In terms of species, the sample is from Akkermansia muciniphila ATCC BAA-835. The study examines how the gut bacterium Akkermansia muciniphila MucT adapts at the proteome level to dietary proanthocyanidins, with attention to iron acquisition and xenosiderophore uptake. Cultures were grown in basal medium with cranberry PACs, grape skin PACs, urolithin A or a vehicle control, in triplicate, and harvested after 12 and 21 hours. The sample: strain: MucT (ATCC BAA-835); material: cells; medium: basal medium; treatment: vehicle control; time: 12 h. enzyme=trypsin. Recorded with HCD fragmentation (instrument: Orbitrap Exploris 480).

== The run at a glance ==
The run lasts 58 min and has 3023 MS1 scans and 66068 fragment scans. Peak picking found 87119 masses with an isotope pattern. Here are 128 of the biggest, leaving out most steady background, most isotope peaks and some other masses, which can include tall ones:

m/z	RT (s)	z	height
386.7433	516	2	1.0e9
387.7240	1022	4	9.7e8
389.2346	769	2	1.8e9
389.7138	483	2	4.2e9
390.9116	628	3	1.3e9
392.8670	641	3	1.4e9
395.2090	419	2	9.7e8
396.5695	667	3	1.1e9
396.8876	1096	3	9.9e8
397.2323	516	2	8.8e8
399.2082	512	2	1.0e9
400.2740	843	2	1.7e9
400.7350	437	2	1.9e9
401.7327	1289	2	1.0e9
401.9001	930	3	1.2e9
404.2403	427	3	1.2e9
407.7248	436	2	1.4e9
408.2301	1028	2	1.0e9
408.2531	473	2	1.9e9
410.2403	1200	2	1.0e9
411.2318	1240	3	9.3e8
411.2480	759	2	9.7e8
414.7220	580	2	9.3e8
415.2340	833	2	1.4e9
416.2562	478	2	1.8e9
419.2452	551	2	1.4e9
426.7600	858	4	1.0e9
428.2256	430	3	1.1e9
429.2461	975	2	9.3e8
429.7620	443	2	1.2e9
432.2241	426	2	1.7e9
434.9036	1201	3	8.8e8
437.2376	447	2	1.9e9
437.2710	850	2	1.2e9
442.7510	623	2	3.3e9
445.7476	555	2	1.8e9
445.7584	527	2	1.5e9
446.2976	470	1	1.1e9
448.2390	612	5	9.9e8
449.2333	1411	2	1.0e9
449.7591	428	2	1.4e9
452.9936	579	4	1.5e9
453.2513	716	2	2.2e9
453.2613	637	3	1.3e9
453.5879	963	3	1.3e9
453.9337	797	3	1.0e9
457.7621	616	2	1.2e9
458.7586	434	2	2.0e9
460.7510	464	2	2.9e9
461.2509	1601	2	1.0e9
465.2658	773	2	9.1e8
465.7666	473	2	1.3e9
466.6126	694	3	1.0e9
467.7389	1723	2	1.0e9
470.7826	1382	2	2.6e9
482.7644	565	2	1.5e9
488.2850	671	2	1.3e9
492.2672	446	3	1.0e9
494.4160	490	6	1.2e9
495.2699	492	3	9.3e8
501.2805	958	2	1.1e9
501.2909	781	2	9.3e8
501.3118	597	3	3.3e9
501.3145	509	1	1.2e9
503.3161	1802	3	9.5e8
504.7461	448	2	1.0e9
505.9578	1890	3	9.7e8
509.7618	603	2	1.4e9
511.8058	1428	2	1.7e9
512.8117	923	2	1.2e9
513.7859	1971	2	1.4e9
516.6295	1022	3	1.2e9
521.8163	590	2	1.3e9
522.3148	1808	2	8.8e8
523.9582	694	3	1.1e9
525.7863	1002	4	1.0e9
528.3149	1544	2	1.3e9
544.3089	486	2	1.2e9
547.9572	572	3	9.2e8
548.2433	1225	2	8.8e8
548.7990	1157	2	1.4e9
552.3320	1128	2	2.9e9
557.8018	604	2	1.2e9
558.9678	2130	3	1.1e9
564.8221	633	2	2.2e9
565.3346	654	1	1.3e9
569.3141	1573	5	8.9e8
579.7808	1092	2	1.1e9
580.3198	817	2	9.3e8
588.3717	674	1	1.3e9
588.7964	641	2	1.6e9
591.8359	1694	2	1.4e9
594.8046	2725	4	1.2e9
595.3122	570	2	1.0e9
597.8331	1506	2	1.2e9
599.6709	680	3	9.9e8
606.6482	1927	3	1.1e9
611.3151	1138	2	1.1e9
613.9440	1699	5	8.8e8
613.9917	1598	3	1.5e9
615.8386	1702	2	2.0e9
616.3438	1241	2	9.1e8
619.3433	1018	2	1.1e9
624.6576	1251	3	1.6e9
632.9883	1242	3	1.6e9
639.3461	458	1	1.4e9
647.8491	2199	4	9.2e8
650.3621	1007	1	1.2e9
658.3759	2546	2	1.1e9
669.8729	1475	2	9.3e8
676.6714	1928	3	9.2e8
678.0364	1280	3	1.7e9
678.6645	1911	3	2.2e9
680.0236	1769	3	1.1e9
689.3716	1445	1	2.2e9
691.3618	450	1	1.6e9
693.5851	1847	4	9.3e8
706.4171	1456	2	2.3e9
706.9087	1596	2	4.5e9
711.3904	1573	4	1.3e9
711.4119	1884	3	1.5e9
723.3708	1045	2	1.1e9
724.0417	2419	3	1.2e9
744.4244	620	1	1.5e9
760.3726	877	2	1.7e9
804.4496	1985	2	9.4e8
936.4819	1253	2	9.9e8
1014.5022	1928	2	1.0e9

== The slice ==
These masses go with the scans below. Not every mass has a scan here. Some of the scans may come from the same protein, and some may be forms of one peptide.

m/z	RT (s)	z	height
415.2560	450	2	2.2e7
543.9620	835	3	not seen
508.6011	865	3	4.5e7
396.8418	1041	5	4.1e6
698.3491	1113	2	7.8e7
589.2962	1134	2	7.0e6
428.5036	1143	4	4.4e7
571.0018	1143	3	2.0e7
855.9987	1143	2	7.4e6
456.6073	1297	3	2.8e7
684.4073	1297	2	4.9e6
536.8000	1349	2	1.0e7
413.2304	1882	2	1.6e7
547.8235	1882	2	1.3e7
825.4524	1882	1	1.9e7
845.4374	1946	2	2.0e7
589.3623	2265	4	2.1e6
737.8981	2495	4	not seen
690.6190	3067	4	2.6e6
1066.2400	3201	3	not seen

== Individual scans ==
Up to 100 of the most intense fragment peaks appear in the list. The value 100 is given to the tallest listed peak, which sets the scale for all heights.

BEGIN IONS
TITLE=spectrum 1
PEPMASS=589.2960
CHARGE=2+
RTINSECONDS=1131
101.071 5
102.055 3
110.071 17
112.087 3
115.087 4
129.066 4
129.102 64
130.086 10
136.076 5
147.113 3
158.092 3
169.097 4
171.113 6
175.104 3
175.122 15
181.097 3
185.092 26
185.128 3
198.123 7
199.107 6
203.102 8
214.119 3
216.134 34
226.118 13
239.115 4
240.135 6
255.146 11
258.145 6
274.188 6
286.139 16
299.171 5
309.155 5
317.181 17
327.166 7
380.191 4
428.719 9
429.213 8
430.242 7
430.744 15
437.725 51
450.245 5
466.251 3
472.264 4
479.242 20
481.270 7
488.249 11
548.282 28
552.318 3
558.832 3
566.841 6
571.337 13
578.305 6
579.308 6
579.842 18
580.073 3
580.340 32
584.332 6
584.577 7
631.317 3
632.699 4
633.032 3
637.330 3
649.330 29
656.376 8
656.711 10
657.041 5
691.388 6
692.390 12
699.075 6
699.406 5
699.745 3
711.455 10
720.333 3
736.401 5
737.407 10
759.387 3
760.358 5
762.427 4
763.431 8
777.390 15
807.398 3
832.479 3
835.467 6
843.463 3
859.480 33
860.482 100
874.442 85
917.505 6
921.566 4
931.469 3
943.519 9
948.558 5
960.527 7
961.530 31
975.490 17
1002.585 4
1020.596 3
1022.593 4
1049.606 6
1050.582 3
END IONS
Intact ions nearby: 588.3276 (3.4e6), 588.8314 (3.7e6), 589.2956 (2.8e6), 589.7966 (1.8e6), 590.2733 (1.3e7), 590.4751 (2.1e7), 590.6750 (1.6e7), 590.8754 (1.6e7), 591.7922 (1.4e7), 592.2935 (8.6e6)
Assigned peaks:
  175.122 y1
  548.282 y4
  649.330 y5
  777.390 y6
  437.725 y7^2
  975.490 y8
  488.249 y8^2
  203.102 b2
  158.092 y1-NH3
  631.317 y5-H2O
  760.358 y6-NH3
  380.191 y6-H2O^2
  428.719 y7-H2O^2
  429.213 y7-NH3^2
  479.242 y8-H2O^2
  185.092 b2-H2O
  286.139 b3-H2O
  309.155 TPQ-H2O internal
  327.166 TPQ internal
  101.071 Imm-Q
  102.055 Imm-E
  112.087 Imm-R-NH3
Likeliest peptide: TTTPQTPFER
Assignment confidence: near certain
Apparently also in the isolation window: SKTPALQAFGR, 2+, precursor 588.33. Ions: b2 216.134, b3 317.181, y4 450.245, y5 578.305, y6 691.388, y7 762.427, y8 859.480, y9 960.527

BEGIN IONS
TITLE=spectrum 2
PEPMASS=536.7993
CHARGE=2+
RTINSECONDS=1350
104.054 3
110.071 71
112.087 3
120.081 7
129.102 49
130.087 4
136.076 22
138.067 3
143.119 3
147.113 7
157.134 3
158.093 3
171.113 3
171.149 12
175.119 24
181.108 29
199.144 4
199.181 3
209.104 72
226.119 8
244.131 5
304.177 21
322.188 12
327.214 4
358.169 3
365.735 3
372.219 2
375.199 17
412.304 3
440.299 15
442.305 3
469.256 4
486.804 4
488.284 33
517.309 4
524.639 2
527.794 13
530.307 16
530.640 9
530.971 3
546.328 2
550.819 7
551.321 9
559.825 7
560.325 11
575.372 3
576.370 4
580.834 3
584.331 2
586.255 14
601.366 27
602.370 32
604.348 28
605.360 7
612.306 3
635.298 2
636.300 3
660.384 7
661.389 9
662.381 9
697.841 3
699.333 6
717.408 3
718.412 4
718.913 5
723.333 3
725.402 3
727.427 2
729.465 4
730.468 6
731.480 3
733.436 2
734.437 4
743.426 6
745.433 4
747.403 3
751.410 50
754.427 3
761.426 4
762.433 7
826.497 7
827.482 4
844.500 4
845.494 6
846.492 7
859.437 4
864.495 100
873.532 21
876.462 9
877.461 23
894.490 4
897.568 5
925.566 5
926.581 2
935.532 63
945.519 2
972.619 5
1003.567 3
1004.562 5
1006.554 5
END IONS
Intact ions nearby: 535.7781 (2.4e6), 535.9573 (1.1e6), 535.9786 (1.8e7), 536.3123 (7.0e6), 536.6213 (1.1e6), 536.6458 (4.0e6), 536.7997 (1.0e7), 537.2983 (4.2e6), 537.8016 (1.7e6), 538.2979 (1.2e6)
Assigned peaks:
  175.119 y1
  517.309 y5
  751.410 y7
  864.495 y8
  935.532 y9
  209.104 b2
  322.188 b3
  469.256 b4
  158.093 y1-NH3
  846.492 y8-H2O
  304.177 b3-H2O
  181.108 a2
  527.794 precursor-H2O^2
  110.071 Imm-H
  112.087 Imm-R-NH3
  120.081 Imm-F
Likeliest peptide: HALFSSLAAR
Assignment confidence: near certain

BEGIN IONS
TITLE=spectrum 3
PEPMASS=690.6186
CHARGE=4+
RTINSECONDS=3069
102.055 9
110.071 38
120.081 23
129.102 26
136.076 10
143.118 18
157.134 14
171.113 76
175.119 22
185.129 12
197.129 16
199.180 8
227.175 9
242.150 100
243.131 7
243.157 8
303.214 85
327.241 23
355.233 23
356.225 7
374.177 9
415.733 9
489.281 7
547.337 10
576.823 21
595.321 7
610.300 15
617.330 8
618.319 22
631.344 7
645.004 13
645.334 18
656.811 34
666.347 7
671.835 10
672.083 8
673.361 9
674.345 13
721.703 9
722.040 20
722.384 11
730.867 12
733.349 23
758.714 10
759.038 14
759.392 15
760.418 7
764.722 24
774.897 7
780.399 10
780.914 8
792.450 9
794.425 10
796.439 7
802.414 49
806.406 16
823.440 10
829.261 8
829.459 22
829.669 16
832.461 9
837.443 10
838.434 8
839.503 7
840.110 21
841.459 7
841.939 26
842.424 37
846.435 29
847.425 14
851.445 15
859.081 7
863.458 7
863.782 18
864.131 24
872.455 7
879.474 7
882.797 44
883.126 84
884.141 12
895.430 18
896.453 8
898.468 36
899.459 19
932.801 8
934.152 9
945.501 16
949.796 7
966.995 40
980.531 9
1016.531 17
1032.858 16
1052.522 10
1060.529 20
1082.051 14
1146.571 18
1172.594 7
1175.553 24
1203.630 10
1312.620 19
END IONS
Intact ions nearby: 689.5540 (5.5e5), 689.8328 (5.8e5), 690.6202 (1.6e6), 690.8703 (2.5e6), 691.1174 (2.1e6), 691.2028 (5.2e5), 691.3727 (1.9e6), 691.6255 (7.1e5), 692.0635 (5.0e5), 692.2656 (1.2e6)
Assigned peaks:
  175.119 y1
  303.214 y2
  489.281 y4
  618.319 y5
  733.349 y6
  846.435 y7
  945.501 y8
  1060.529 y9
  1175.553 y10
  1312.620 y11
  656.811 y11^2
  806.406 y14^2
  898.468 y16^2
  966.995 y17^2
  645.004 y17^3
  1016.531 y18^2
  1082.051 y19^2
  721.703 y19^3
  1146.571 y20^2
  764.722 y20^3
  802.414 y21^3
  840.110 y22^3
  863.782 y23^3
  882.797 y24^3
  171.113 b2
  242.150 b3
  355.233 b4
  841.459 b16-H2O^2
  143.118 a2
  327.241 a4
  157.134 AL-CO internal
  185.129 AL internal
  199.180 LL-CO internal
  227.175 LL internal
  374.177 LEM internal
  102.055 Imm-E
  110.071 Imm-H
  645.334 y17^3 iso1
  722.040 y19^3 iso1
  883.126 y24^3 iso1
Likeliest peptide: LGALLEMVHLASLVHDDVIDEADKR
Assignment confidence: near certain

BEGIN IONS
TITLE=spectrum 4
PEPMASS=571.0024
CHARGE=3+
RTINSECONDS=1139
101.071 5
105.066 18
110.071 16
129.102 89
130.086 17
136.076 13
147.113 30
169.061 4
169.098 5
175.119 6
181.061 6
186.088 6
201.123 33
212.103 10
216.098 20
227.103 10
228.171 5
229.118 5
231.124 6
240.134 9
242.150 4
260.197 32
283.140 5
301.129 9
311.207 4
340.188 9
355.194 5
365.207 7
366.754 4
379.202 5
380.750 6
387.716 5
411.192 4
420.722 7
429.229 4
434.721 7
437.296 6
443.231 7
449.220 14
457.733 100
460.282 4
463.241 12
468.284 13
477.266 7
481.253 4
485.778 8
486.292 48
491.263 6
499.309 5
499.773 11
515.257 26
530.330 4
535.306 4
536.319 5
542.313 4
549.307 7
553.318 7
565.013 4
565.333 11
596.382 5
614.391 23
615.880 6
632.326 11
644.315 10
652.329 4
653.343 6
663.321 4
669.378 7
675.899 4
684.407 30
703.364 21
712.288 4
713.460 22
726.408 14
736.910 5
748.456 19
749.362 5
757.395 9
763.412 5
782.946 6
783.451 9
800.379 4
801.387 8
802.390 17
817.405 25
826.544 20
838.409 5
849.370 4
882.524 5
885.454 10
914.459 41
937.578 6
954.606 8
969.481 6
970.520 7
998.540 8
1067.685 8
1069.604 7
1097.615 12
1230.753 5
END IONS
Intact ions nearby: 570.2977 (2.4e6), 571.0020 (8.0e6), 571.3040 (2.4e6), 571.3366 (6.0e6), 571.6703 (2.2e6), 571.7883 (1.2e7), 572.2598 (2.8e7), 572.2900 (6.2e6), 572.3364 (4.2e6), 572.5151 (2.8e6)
Assigned peaks:
  147.113 y1
  260.197 y2
  486.292 y4
  614.391 y5
  713.460 y6
  826.544 y7
  954.606 y8
  1067.685 y9
  1230.753 y10
  615.880 y10^2
  684.407 y11^2
  748.456 y12^2
  499.309 y12^3
  216.098 b2
  481.253 b4
  644.315 b5
  757.395 b6
  379.202 b6^2
  885.454 b7
  443.231 b7^2
  998.540 b8
  499.773 b8^2
  1097.615 b9
  549.307 b9^2
  726.408 b12^2
  782.946 b13^2
  129.102 y1-H2O
  130.086 y1-NH3
  468.284 y4-H2O
  596.382 y5-H2O
  937.578 y8-NH3
  675.899 y11-NH3^2
  463.241 b4-H2O
  434.721 b7-NH3^2
  491.263 b8-NH3^2
  565.333 precursor-NH3^3
  227.103 PE internal
  228.171 VK internal
  242.150 LQ internal
  301.129 HY internal
  340.188 PEL internal
  542.313 KHYL internal
  101.071 Imm-Q
  110.071 Imm-H
  136.076 Imm-Y
  783.451 b13^2 iso1
Likeliest peptide: SQKHYLQLVKPELK
Assignment confidence: near certain
Apparently also in the isolation window: DIPNAGDEALK, 2+, precursor 571.78. Ions: b2 229.118, y6 632.326, y7 703.364, y8 817.405, y9 914.459

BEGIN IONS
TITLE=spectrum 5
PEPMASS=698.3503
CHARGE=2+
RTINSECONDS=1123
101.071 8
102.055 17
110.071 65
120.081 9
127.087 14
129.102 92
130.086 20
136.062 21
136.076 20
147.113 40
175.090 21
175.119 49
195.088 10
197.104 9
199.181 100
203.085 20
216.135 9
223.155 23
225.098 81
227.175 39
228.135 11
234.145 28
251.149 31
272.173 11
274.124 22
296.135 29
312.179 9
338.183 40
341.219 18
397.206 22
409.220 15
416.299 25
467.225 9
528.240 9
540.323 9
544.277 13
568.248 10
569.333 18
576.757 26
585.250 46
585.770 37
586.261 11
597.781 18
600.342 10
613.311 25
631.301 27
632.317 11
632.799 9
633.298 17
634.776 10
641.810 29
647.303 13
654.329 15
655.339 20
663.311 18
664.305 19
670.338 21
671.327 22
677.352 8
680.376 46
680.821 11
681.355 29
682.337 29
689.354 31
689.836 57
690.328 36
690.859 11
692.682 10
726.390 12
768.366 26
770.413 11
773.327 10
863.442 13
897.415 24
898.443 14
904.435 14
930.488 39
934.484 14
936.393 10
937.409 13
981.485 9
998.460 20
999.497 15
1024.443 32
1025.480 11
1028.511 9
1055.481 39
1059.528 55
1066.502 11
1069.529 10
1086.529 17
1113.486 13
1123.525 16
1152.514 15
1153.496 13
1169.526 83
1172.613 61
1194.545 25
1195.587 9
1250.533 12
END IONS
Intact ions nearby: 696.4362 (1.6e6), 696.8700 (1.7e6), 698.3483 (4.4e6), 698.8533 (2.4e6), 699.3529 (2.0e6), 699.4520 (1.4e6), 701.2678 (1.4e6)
Assigned peaks:
  147.113 y1
  234.145 y2
  397.206 y3
  544.277 y4
  631.301 y5
  768.366 y6
  897.415 y7
  998.460 y8
  1055.481 y9
  528.240 y9^2
  1169.526 y10
  641.810 y11^2
  227.175 b2
  341.219 b3
  999.497 b9
  129.102 y1-H2O
  130.086 y1-NH3
  216.135 y2-H2O
  1152.514 y10-NH3
  576.757 y10-NH3^2
  632.799 y11-H2O^2
  633.298 y11-NH3^2
  981.485 b9-H2O
  199.181 a2
  689.354 precursor-H2O^2
  689.836 precursor-NH3^2
  102.055 Imm-E
  110.071 Imm-H
  120.081 Imm-F
  136.076 Imm-Y
Likeliest peptide: LLNGTEHSFYSK
Assignment confidence: near certain
Apparently also in the isolation window: RAAAVATEQEMAAKTQEMR, 3+, precursor 698.01. Ions: y1 175.119, b6 540.323, y5 664.305, b8 770.413, y7 863.442, y8 934.484

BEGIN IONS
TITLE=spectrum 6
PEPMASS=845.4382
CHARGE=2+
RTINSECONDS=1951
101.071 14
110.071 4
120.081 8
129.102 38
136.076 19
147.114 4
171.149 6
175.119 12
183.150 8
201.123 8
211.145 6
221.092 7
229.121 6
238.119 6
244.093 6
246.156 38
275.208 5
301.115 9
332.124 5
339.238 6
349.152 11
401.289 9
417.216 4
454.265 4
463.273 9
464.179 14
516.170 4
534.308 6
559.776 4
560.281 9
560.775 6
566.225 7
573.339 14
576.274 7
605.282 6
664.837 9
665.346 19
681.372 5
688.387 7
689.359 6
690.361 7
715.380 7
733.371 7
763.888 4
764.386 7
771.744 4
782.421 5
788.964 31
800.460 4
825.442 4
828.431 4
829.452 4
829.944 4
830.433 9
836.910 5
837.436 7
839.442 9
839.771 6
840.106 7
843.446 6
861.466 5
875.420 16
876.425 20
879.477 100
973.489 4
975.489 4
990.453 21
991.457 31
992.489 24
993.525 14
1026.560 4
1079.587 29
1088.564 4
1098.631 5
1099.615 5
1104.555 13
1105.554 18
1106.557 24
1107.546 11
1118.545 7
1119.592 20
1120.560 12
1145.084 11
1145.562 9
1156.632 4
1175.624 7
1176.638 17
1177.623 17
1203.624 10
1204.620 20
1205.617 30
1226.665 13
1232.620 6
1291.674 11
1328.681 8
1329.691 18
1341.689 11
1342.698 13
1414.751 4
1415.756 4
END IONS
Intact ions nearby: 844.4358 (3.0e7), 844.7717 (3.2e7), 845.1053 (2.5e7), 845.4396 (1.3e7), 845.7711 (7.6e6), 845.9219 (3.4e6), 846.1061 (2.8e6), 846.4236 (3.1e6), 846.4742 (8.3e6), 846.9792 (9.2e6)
Assigned peaks: none
Likeliest peptide: not identified
Some peaks fit a peptide that may have been co-isolated: YGQDFSIPTFAGMKK, 2+, precursor 845.42. Ions: y1 147.114, b2 221.092, y2 275.208, b3 349.152, y4 463.273, b4 464.179, y5 534.308, y6 681.372, y7 782.421, y8 879.477, y10 1079.587, y11 1226.665, y12 1341.689

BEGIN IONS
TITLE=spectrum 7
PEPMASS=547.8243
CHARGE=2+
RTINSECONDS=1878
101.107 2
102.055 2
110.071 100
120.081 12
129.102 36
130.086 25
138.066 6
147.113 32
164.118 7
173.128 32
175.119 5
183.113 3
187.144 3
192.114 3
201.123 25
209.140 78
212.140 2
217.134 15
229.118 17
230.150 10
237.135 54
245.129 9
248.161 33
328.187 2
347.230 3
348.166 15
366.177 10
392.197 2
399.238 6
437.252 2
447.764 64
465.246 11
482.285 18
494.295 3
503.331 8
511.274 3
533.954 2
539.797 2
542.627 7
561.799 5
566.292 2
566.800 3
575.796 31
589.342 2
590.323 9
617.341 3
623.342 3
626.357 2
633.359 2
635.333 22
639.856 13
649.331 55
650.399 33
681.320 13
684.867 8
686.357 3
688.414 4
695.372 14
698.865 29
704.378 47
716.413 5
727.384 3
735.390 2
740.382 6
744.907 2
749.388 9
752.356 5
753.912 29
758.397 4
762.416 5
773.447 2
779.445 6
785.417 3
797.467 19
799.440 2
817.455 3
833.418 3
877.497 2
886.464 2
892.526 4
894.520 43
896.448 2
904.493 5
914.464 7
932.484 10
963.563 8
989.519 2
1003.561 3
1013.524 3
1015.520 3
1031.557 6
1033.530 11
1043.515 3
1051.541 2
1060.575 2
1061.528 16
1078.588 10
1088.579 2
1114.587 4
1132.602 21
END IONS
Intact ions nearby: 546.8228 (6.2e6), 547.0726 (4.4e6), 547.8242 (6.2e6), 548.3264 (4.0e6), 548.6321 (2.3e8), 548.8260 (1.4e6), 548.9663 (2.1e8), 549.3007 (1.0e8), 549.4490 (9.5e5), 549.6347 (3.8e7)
Assigned peaks:
  175.119 y1
  503.331 y4
  650.399 y5
  797.467 y6
  399.238 y6^2
  894.520 y7
  447.764 y7^2
  201.123 b2
  877.497 y7-NH3
  183.113 b2-H2O
  173.128 a2
  392.197 PFF internal
  101.107 Imm-K
  120.081 Imm-F
Likeliest peptide: SIPFFSKLR
Assignment confidence: near certain
Apparently also in the isolation window: HVEVTDAIREFVTK, 3+, precursor 548.63. Ions: y1 147.113, b2 237.135, y2 248.161, y3 347.230, b3 366.177, b4 465.246, y4 494.295, b5 566.292, y5 623.342, b6 681.320, b7 752.356, y6 779.445, y7 892.526, y8 963.563, y9 1078.588

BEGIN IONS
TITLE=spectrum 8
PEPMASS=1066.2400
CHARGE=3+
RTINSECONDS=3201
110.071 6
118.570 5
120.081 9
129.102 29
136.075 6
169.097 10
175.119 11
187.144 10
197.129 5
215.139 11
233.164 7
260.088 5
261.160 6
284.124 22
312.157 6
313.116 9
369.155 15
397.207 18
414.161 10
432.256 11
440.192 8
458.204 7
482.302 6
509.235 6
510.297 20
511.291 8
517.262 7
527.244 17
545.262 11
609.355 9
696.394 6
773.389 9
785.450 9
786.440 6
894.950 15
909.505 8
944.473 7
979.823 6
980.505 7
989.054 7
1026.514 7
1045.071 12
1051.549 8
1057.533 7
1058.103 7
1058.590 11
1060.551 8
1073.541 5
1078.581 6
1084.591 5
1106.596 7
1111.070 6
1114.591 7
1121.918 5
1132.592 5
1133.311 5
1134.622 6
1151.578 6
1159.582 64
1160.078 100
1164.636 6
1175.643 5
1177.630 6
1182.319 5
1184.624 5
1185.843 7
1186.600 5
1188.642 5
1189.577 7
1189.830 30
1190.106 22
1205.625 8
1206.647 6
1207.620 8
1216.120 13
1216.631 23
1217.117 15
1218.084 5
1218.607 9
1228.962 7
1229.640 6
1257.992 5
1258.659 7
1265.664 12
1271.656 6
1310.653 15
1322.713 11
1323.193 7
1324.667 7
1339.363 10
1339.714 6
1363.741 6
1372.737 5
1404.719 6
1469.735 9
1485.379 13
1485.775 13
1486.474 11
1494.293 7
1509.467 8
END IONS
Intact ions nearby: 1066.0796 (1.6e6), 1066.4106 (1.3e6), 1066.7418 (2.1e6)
Assigned peaks: none
Likeliest peptide: unknown

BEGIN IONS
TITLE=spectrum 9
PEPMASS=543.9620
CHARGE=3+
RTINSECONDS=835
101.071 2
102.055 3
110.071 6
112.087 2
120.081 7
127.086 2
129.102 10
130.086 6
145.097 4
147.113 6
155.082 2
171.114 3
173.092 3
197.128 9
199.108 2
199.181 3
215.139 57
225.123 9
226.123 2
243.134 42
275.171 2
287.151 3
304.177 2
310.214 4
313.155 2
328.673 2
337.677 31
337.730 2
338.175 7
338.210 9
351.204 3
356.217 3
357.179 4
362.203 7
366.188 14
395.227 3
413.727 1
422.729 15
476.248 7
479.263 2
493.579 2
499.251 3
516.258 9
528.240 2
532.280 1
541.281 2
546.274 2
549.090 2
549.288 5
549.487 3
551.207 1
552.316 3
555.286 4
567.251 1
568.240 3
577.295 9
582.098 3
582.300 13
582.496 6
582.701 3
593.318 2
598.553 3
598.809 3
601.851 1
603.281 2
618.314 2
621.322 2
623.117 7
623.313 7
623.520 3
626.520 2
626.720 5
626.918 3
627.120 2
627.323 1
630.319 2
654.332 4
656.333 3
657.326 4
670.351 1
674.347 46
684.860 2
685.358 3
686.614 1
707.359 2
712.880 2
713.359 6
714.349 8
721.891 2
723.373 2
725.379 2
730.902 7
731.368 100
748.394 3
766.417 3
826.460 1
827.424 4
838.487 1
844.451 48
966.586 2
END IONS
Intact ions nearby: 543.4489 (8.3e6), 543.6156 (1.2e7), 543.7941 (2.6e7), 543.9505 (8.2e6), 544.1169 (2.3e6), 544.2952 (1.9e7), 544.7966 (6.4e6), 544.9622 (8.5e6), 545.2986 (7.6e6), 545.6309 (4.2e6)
Assigned peaks: none
Likeliest peptide: unknown
Some peaks fit a peptide that may have been co-isolated: ELLGPTNSQK, 2+, precursor 543.79. Ions: y1 147.113, b2 243.134, y2 275.171, b3 356.217, y3 362.203, y4 476.248, y5 577.295, y6 674.347, b7 725.379, y7 731.368, y8 844.451

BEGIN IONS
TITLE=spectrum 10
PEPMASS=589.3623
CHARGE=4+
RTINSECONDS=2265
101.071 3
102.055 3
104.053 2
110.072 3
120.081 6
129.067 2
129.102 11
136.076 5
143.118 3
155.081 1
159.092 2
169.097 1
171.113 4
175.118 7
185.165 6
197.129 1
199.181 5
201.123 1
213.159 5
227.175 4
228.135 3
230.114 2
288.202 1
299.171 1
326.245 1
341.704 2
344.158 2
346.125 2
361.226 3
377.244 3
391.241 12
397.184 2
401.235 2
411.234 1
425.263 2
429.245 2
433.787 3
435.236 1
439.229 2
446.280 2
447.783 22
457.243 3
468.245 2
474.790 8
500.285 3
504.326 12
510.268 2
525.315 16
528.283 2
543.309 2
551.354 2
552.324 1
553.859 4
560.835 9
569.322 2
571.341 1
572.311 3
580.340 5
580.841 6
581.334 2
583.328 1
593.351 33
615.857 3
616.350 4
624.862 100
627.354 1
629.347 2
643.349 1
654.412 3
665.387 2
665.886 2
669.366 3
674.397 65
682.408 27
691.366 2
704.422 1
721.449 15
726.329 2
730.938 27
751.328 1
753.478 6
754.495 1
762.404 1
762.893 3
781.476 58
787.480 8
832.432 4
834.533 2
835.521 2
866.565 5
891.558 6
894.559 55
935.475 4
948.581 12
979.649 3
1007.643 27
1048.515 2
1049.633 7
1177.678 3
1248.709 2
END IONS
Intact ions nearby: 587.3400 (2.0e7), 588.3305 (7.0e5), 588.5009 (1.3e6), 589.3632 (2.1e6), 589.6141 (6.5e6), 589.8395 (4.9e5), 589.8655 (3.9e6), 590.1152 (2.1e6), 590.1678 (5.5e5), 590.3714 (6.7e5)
Assigned peaks:
  175.118 y1
  288.202 y2
  425.263 y3
  593.351 y5
  721.449 y6
  361.226 y6^2
  834.533 y7
  891.558 y8
  446.280 y8^2
  948.581 y9
  474.790 y9^2
  525.315 y10^2
  560.835 y11^2
  1177.678 y12
  1248.709 y13
  624.862 y13^2
  674.397 y14^2
  730.938 y15^2
  787.480 y16^2
  401.235 b3
  201.123 b3^2
  569.322 b5
  682.408 b6
  341.704 b6^2
  781.476 b7
  391.241 b7^2
  894.559 b8
  447.783 b8^2
  1007.643 b9
  504.326 b9^2
  553.859 b10^2
  704.422 y6-NH3
  552.324 y11-NH3^2
  580.340 y12-H2O^2
  615.857 y13-H2O^2
  616.350 y13-NH3^2
  665.886 y14-NH3^2
  665.387 b6-NH3
  654.412 a6
  753.478 a7
  866.565 a8
  979.649 a9
  101.071 AG-CO internal
  129.067 AG internal
  143.118 VA-CO internal
  169.097 PA internal
  171.113 VA internal
  185.165 LV-CO internal
  199.181 LL-CO internal
  213.159 LV internal
  227.175 LL internal
  228.135 VAG internal
  230.114 GAT internal
  299.171 VAGA internal
  326.245 LVL internal
  104.053 Imm-M
  110.072 Imm-H
  580.841 y12-H2O^2 iso1
Likeliest peptide: MLRPALVLLVAGATGGIKPAHIR
Assignment confidence: near certain

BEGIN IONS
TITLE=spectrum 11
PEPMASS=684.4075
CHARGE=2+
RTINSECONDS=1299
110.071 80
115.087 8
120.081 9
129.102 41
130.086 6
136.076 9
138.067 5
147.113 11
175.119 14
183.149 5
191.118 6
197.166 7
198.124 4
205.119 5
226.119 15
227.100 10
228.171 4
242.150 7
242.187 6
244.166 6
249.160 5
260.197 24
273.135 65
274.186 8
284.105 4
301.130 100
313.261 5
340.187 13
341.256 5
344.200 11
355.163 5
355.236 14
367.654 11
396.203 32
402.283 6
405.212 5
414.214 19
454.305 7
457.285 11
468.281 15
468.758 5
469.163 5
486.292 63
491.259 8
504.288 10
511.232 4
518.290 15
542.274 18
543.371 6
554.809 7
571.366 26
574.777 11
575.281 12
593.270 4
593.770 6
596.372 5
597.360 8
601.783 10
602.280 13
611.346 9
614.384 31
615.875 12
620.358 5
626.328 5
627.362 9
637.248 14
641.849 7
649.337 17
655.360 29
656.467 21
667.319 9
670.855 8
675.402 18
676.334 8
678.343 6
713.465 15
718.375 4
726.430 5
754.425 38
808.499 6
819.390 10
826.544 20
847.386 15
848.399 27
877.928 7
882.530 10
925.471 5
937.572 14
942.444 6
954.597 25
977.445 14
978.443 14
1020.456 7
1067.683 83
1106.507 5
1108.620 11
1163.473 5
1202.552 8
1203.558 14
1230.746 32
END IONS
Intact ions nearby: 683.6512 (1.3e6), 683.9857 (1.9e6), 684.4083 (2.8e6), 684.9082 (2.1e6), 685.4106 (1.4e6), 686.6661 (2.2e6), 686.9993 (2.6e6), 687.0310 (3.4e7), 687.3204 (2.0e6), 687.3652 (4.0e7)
Relative to scan 4, the neutral mass is about 343.18 Da lighter. The peaks in common include that scan's y4, y5, y6, y7, y8, y9, y10 and y10^2. Shifted by that mass: that scan's b5 to 301.130 (b2 here), b6 to 414.214 (b3 here), b7 to 542.274 (b4 here), b8 to 655.360 (b5 here), b9 to 754.425 (b6 here).
Assigned peaks:
  147.113 y1
  260.197 y2
  486.292 y4
  614.384 y5
  713.465 y6
  826.544 y7
  954.597 y8
  1067.683 y9
  1230.746 y10
  615.875 y10^2
  301.130 b2
  414.214 b3
  542.274 b4
  655.360 b5
  754.425 b6
  882.530 b7
  1108.620 b9
  554.809 b9^2
  611.346 b10^2
  129.102 y1-H2O
  130.086 y1-NH3
  242.187 y2-H2O
  468.281 y4-H2O
  596.372 y5-H2O
  597.360 y5-NH3
  937.572 y8-NH3
  396.203 b3-H2O
  273.135 a2
  627.362 a5
  726.430 a6
  675.402 precursor-H2O^2
  228.171 VK internal
  242.150 LQ internal
  340.187 PEL internal
  341.256 LVK internal
  355.236 LQL internal
  405.212 YLQ internal
  454.305 LQLV internal
  110.071 Imm-H
  136.076 Imm-Y
Likeliest peptide: HYLQLVKPELK
Assignment confidence: near certain
Apparently also in the isolation window: GCNHGPAPIPQEGNWTQSR, 3+, precursor 683.65. Ions: y1 175.119, b5 469.163, y4 491.259, b7 637.248, b9 847.386, y7 848.399, y8 977.445, y10 1202.552

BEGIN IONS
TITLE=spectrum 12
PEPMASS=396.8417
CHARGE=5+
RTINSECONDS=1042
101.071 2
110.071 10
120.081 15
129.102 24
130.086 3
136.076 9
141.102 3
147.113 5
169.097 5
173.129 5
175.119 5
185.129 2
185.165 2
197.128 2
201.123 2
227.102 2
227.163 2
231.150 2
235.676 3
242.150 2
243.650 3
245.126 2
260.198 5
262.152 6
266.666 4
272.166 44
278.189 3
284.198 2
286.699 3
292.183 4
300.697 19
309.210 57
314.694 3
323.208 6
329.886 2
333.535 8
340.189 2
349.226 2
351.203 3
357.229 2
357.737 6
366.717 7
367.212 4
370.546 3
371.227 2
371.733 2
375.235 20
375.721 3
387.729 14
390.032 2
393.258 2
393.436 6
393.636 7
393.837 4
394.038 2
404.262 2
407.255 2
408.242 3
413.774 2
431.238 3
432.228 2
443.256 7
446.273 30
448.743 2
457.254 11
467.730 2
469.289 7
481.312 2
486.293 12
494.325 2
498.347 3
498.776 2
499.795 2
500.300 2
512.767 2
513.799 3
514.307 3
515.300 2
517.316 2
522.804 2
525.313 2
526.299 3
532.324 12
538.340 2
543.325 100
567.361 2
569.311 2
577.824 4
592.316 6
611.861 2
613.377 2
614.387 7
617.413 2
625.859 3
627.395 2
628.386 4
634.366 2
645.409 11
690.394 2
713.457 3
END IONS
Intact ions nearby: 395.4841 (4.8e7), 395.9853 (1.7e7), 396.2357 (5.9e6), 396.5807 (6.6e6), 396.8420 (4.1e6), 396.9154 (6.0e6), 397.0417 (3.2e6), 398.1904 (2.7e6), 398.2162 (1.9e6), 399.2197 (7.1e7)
Relative to scan 4, this peptide measures about 269.19 Da heavier. The peaks in common include scan 4's y1, y2, y4, y5 and y6. Moved by the same mass, divided by the ion's charge: scan 4's b6^2 to 513.799 (b8^2 here), b7^2 to 577.824 (b9^2 here), b8^2 to 634.366 (b10^2 here).
Assigned peaks:
  147.113 y1
  260.198 y2
  486.293 y4
  243.650 y4^2
  614.387 y5
  713.457 y6
  413.774 y7^2
  357.229 b3
  613.377 b5
  375.721 b6^2
  457.254 b7^2
  513.799 b8^2
  577.824 b9^2
  634.366 b10^2
  129.102 y1-H2O
  130.086 y1-NH3
  371.227 y3-H2O
  469.289 y8-NH3^2
  366.717 b6-H2O^2
  367.212 b6-NH3^2
  448.743 b7-NH3^2
  569.311 b9-NH3^2
  625.859 b10-NH3^2
  393.436 precursor-NH3^5
  101.071 Imm-Q
  110.071 Imm-H
  136.076 Imm-Y
  393.636 precursor-NH3^5 iso1
  393.837 precursor-NH3^5 iso2
  394.038 precursor-NH3^5 iso3
Likeliest peptide: LRSQKHYLQLVKPELK
Assignment confidence: near certain
Apparently also in the isolation window: KKQLFPAISR, 3+, precursor 396.58. Ions: y1 175.119, y2 262.152, y3 375.235, y4 446.273, y5 543.325, b5 645.409, y6 690.394

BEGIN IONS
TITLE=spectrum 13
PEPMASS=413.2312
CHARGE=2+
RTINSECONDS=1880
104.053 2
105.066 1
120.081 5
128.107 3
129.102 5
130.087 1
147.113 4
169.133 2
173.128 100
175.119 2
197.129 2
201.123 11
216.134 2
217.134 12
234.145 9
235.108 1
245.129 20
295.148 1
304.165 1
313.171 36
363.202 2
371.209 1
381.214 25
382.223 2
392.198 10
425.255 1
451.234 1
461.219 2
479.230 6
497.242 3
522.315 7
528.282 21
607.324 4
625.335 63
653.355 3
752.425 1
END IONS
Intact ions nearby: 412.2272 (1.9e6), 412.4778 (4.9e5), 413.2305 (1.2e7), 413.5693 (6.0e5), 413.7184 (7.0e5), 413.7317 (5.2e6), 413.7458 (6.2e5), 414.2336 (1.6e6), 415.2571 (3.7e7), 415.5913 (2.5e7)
Relative to scan 7, the neutral mass is about 269.19 Da lighter. The peaks in common include scan 7's b2. Shifted by that mass, divided by the ion's charge: scan 7's y4 to 234.145 (y2 here), y5 to 381.214 (y3 here), y6 to 528.282 (y4 here), y7 to 625.335 (y5 here), y7^2 to 313.171 (y5^2 here).
Assigned peaks:
  147.113 y1
  234.145 y2
  381.214 y3
  528.282 y4
  625.335 y5
  313.171 y5^2
  201.123 b2
  129.102 y1-H2O
  130.087 y1-NH3
  216.134 y2-H2O
  363.202 y3-H2O
  607.324 y5-H2O
  304.165 y5-H2O^2
  173.128 a2
  217.134 PF-CO internal
  235.108 FS internal
  245.129 PF internal
  392.198 PFF internal
  479.230 PFFS internal
  120.081 Imm-F
Likeliest peptide: SIPFFSK
Assignment confidence: near certain

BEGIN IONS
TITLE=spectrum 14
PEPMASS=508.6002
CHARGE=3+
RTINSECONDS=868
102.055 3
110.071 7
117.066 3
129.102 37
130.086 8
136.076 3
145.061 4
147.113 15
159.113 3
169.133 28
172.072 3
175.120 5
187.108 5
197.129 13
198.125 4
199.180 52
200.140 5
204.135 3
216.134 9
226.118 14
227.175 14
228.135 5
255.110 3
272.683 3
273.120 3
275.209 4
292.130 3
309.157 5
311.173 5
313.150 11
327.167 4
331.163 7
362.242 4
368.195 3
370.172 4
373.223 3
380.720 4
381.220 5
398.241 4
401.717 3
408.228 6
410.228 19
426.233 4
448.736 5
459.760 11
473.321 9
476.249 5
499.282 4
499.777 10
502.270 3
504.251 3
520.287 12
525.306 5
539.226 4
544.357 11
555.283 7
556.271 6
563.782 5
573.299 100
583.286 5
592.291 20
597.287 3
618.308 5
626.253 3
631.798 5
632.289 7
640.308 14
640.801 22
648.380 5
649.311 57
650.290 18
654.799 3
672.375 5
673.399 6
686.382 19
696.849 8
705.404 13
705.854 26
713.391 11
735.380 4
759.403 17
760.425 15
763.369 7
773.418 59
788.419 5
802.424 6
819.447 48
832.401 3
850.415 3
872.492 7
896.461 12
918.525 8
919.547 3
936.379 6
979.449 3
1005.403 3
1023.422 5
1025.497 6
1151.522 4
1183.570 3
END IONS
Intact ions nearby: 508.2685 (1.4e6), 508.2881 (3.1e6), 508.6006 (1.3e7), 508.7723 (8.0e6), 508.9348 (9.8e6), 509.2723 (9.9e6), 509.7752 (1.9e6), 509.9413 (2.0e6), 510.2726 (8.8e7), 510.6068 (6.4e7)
Relative to scan 5, this peptide measures about 128.09 Da heavier. Recurring here: that scan's b2 and y1. Shifted by that mass: that scan's y2 to 362.242 (y3 here), y3 to 525.306 (y4 here), y4 to 672.375 (y5 here), y5 to 759.403 (y6 here), y6 to 896.461 (y7 here).
Assigned peaks:
  147.113 y1
  275.209 y2
  362.242 y3
  525.306 y4
  672.375 y5
  759.403 y6
  896.461 y7
  448.736 y7^2
  1025.497 y8
  563.782 y9^2
  1183.570 y10
  592.291 y10^2
  649.311 y11^2
  705.854 y12^2
  227.175 b2
  398.241 b4
  499.282 b5
  129.102 y1-H2O
  130.086 y1-NH3
  504.251 y8-H2O^2
  583.286 y10-H2O^2
  640.308 y11-H2O^2
  640.801 y11-NH3^2
  696.849 y12-H2O^2
  381.220 b4-NH3
  199.180 a2
  255.110 NGT-H2O internal
  273.120 NGT internal
  102.055 Imm-E
  110.071 Imm-H
  136.076 Imm-Y
Likeliest peptide: LLNGTEHSFYSKK
Assignment confidence: near certain
Apparently also in the isolation window: GSVSLPNGTGK, 2+, precursor 508.77. Ions: b2 145.061, y2 204.135, b4 331.163, y5 476.249, y6 573.299, y7 686.382, y8 773.418

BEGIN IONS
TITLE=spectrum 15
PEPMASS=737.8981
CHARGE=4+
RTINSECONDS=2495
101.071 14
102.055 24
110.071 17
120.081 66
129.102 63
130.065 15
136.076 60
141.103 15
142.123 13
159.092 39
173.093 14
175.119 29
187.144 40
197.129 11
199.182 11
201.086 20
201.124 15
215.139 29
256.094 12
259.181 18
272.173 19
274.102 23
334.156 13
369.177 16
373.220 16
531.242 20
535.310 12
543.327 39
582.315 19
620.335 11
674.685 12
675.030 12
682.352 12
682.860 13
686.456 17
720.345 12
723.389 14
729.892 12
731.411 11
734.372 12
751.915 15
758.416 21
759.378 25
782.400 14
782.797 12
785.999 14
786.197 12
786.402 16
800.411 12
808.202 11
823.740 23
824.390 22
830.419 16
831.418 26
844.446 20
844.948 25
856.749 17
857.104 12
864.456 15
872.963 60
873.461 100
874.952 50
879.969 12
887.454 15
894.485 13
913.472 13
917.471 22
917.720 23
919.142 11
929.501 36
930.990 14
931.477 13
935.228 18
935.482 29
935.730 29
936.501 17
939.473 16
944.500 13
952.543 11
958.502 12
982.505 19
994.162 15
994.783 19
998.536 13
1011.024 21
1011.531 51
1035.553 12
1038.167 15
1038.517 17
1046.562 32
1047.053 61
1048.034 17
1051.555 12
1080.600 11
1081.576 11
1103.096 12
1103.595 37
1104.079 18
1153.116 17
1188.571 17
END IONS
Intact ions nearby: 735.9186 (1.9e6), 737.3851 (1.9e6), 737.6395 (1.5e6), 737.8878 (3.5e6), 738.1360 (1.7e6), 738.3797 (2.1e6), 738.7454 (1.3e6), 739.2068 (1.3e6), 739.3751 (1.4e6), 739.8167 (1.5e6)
Assigned peaks: none
Likeliest peptide: no confident match

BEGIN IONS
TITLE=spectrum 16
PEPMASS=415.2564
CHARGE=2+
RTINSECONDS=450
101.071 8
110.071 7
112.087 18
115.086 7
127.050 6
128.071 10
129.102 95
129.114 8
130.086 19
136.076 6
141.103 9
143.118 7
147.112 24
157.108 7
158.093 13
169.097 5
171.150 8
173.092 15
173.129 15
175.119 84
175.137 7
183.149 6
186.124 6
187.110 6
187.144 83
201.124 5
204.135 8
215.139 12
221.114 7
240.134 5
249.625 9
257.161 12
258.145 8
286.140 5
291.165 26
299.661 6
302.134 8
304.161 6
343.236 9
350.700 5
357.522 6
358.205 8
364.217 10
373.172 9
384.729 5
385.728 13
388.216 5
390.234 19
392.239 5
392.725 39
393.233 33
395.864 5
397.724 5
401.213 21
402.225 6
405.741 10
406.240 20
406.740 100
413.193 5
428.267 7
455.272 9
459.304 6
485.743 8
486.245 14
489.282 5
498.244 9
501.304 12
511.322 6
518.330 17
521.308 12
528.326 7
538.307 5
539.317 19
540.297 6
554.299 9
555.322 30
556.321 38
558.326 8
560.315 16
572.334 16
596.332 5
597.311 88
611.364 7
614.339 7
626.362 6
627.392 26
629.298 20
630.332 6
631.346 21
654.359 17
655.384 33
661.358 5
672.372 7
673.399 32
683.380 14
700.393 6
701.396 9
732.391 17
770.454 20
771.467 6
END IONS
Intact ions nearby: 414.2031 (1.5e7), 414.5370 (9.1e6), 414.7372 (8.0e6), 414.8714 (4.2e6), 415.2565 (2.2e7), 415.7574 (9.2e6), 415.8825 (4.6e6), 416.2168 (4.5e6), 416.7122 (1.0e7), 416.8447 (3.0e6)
Assigned peaks:
  175.119 y1
  489.282 y4
  560.315 y5
  673.399 y6
  455.272 b4
  556.321 b5
  655.384 b6
  157.108 y1-H2O
  158.093 y1-NH3
  257.161 y2-NH3
  358.205 y3-NH3
  538.307 b5-H2O
  129.114 a1
  528.326 a5
  627.392 a6
  406.740 precursor-NH3^2
  112.087 Imm-R-NH3
Likeliest peptide: RLANTVR
Assignment confidence: near certain

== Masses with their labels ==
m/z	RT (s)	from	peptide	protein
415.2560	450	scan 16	RLANTVR	Polyprenyl synthetase (B2ULN0)
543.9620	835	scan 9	unknown	-
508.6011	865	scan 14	LLNGTEHSFYSKK	plsY
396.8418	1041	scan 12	LRSQKHYLQLVKPELK	Polyprenyl synthetase (B2ULN0)
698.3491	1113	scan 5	LLNGTEHSFYSK	plsY
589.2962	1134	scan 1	TTTPQTPFER	ExsB family protein (B2ULM8)
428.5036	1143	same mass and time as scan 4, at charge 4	SQKHYLQLVKPELK	Polyprenyl synthetase (B2ULN0)
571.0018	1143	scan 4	SQKHYLQLVKPELK	Polyprenyl synthetase (B2ULN0)
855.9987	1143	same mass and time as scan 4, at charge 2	SQKHYLQLVKPELK	Polyprenyl synthetase (B2ULN0)
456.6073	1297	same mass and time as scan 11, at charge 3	HYLQLVKPELK	Polyprenyl synthetase (B2ULN0)
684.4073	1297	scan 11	HYLQLVKPELK	Polyprenyl synthetase (B2ULN0)
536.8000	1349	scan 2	HALFSSLAAR	ExsB family protein (B2ULM8)
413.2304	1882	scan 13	SIPFFSK	Polyprenyl synthetase (B2ULN0)
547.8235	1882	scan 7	SIPFFSKLR	Polyprenyl synthetase (B2ULN0)
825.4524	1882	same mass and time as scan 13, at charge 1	SIPFFSK	Polyprenyl synthetase (B2ULN0)
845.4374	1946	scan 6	unknown	-
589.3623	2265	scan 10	MLRPALVLLVAGATGGIKPAHIR	Polyprenyl synthetase (B2ULN0)
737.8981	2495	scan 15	unknown	-
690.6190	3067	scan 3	LGALLEMVHLASLVHDDVIDEADKR	Polyprenyl synthetase (B2ULN0)
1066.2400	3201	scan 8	unknown	-

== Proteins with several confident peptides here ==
- Scans 1 and 2: 2 peptides of ExsB family protein (Amuc_1595, B2ULM8). These scans cover residues 2-11 and 101-110 of its 271 residues.
- Scans 3, 4, 7, 10, 11, 12, 13 and 16: 8 peptides of Polyprenyl synthetase (Amuc_1597, B2ULN0). These scans cover residues 2-24, 55-102 and 143-149 of its 336 residues.
- Scans 5 and 14: 2 peptides of Glycerol-3-phosphate acyltransferase (plsY, B2UQ95). These scans cover residues 200-212 of its 214 residues.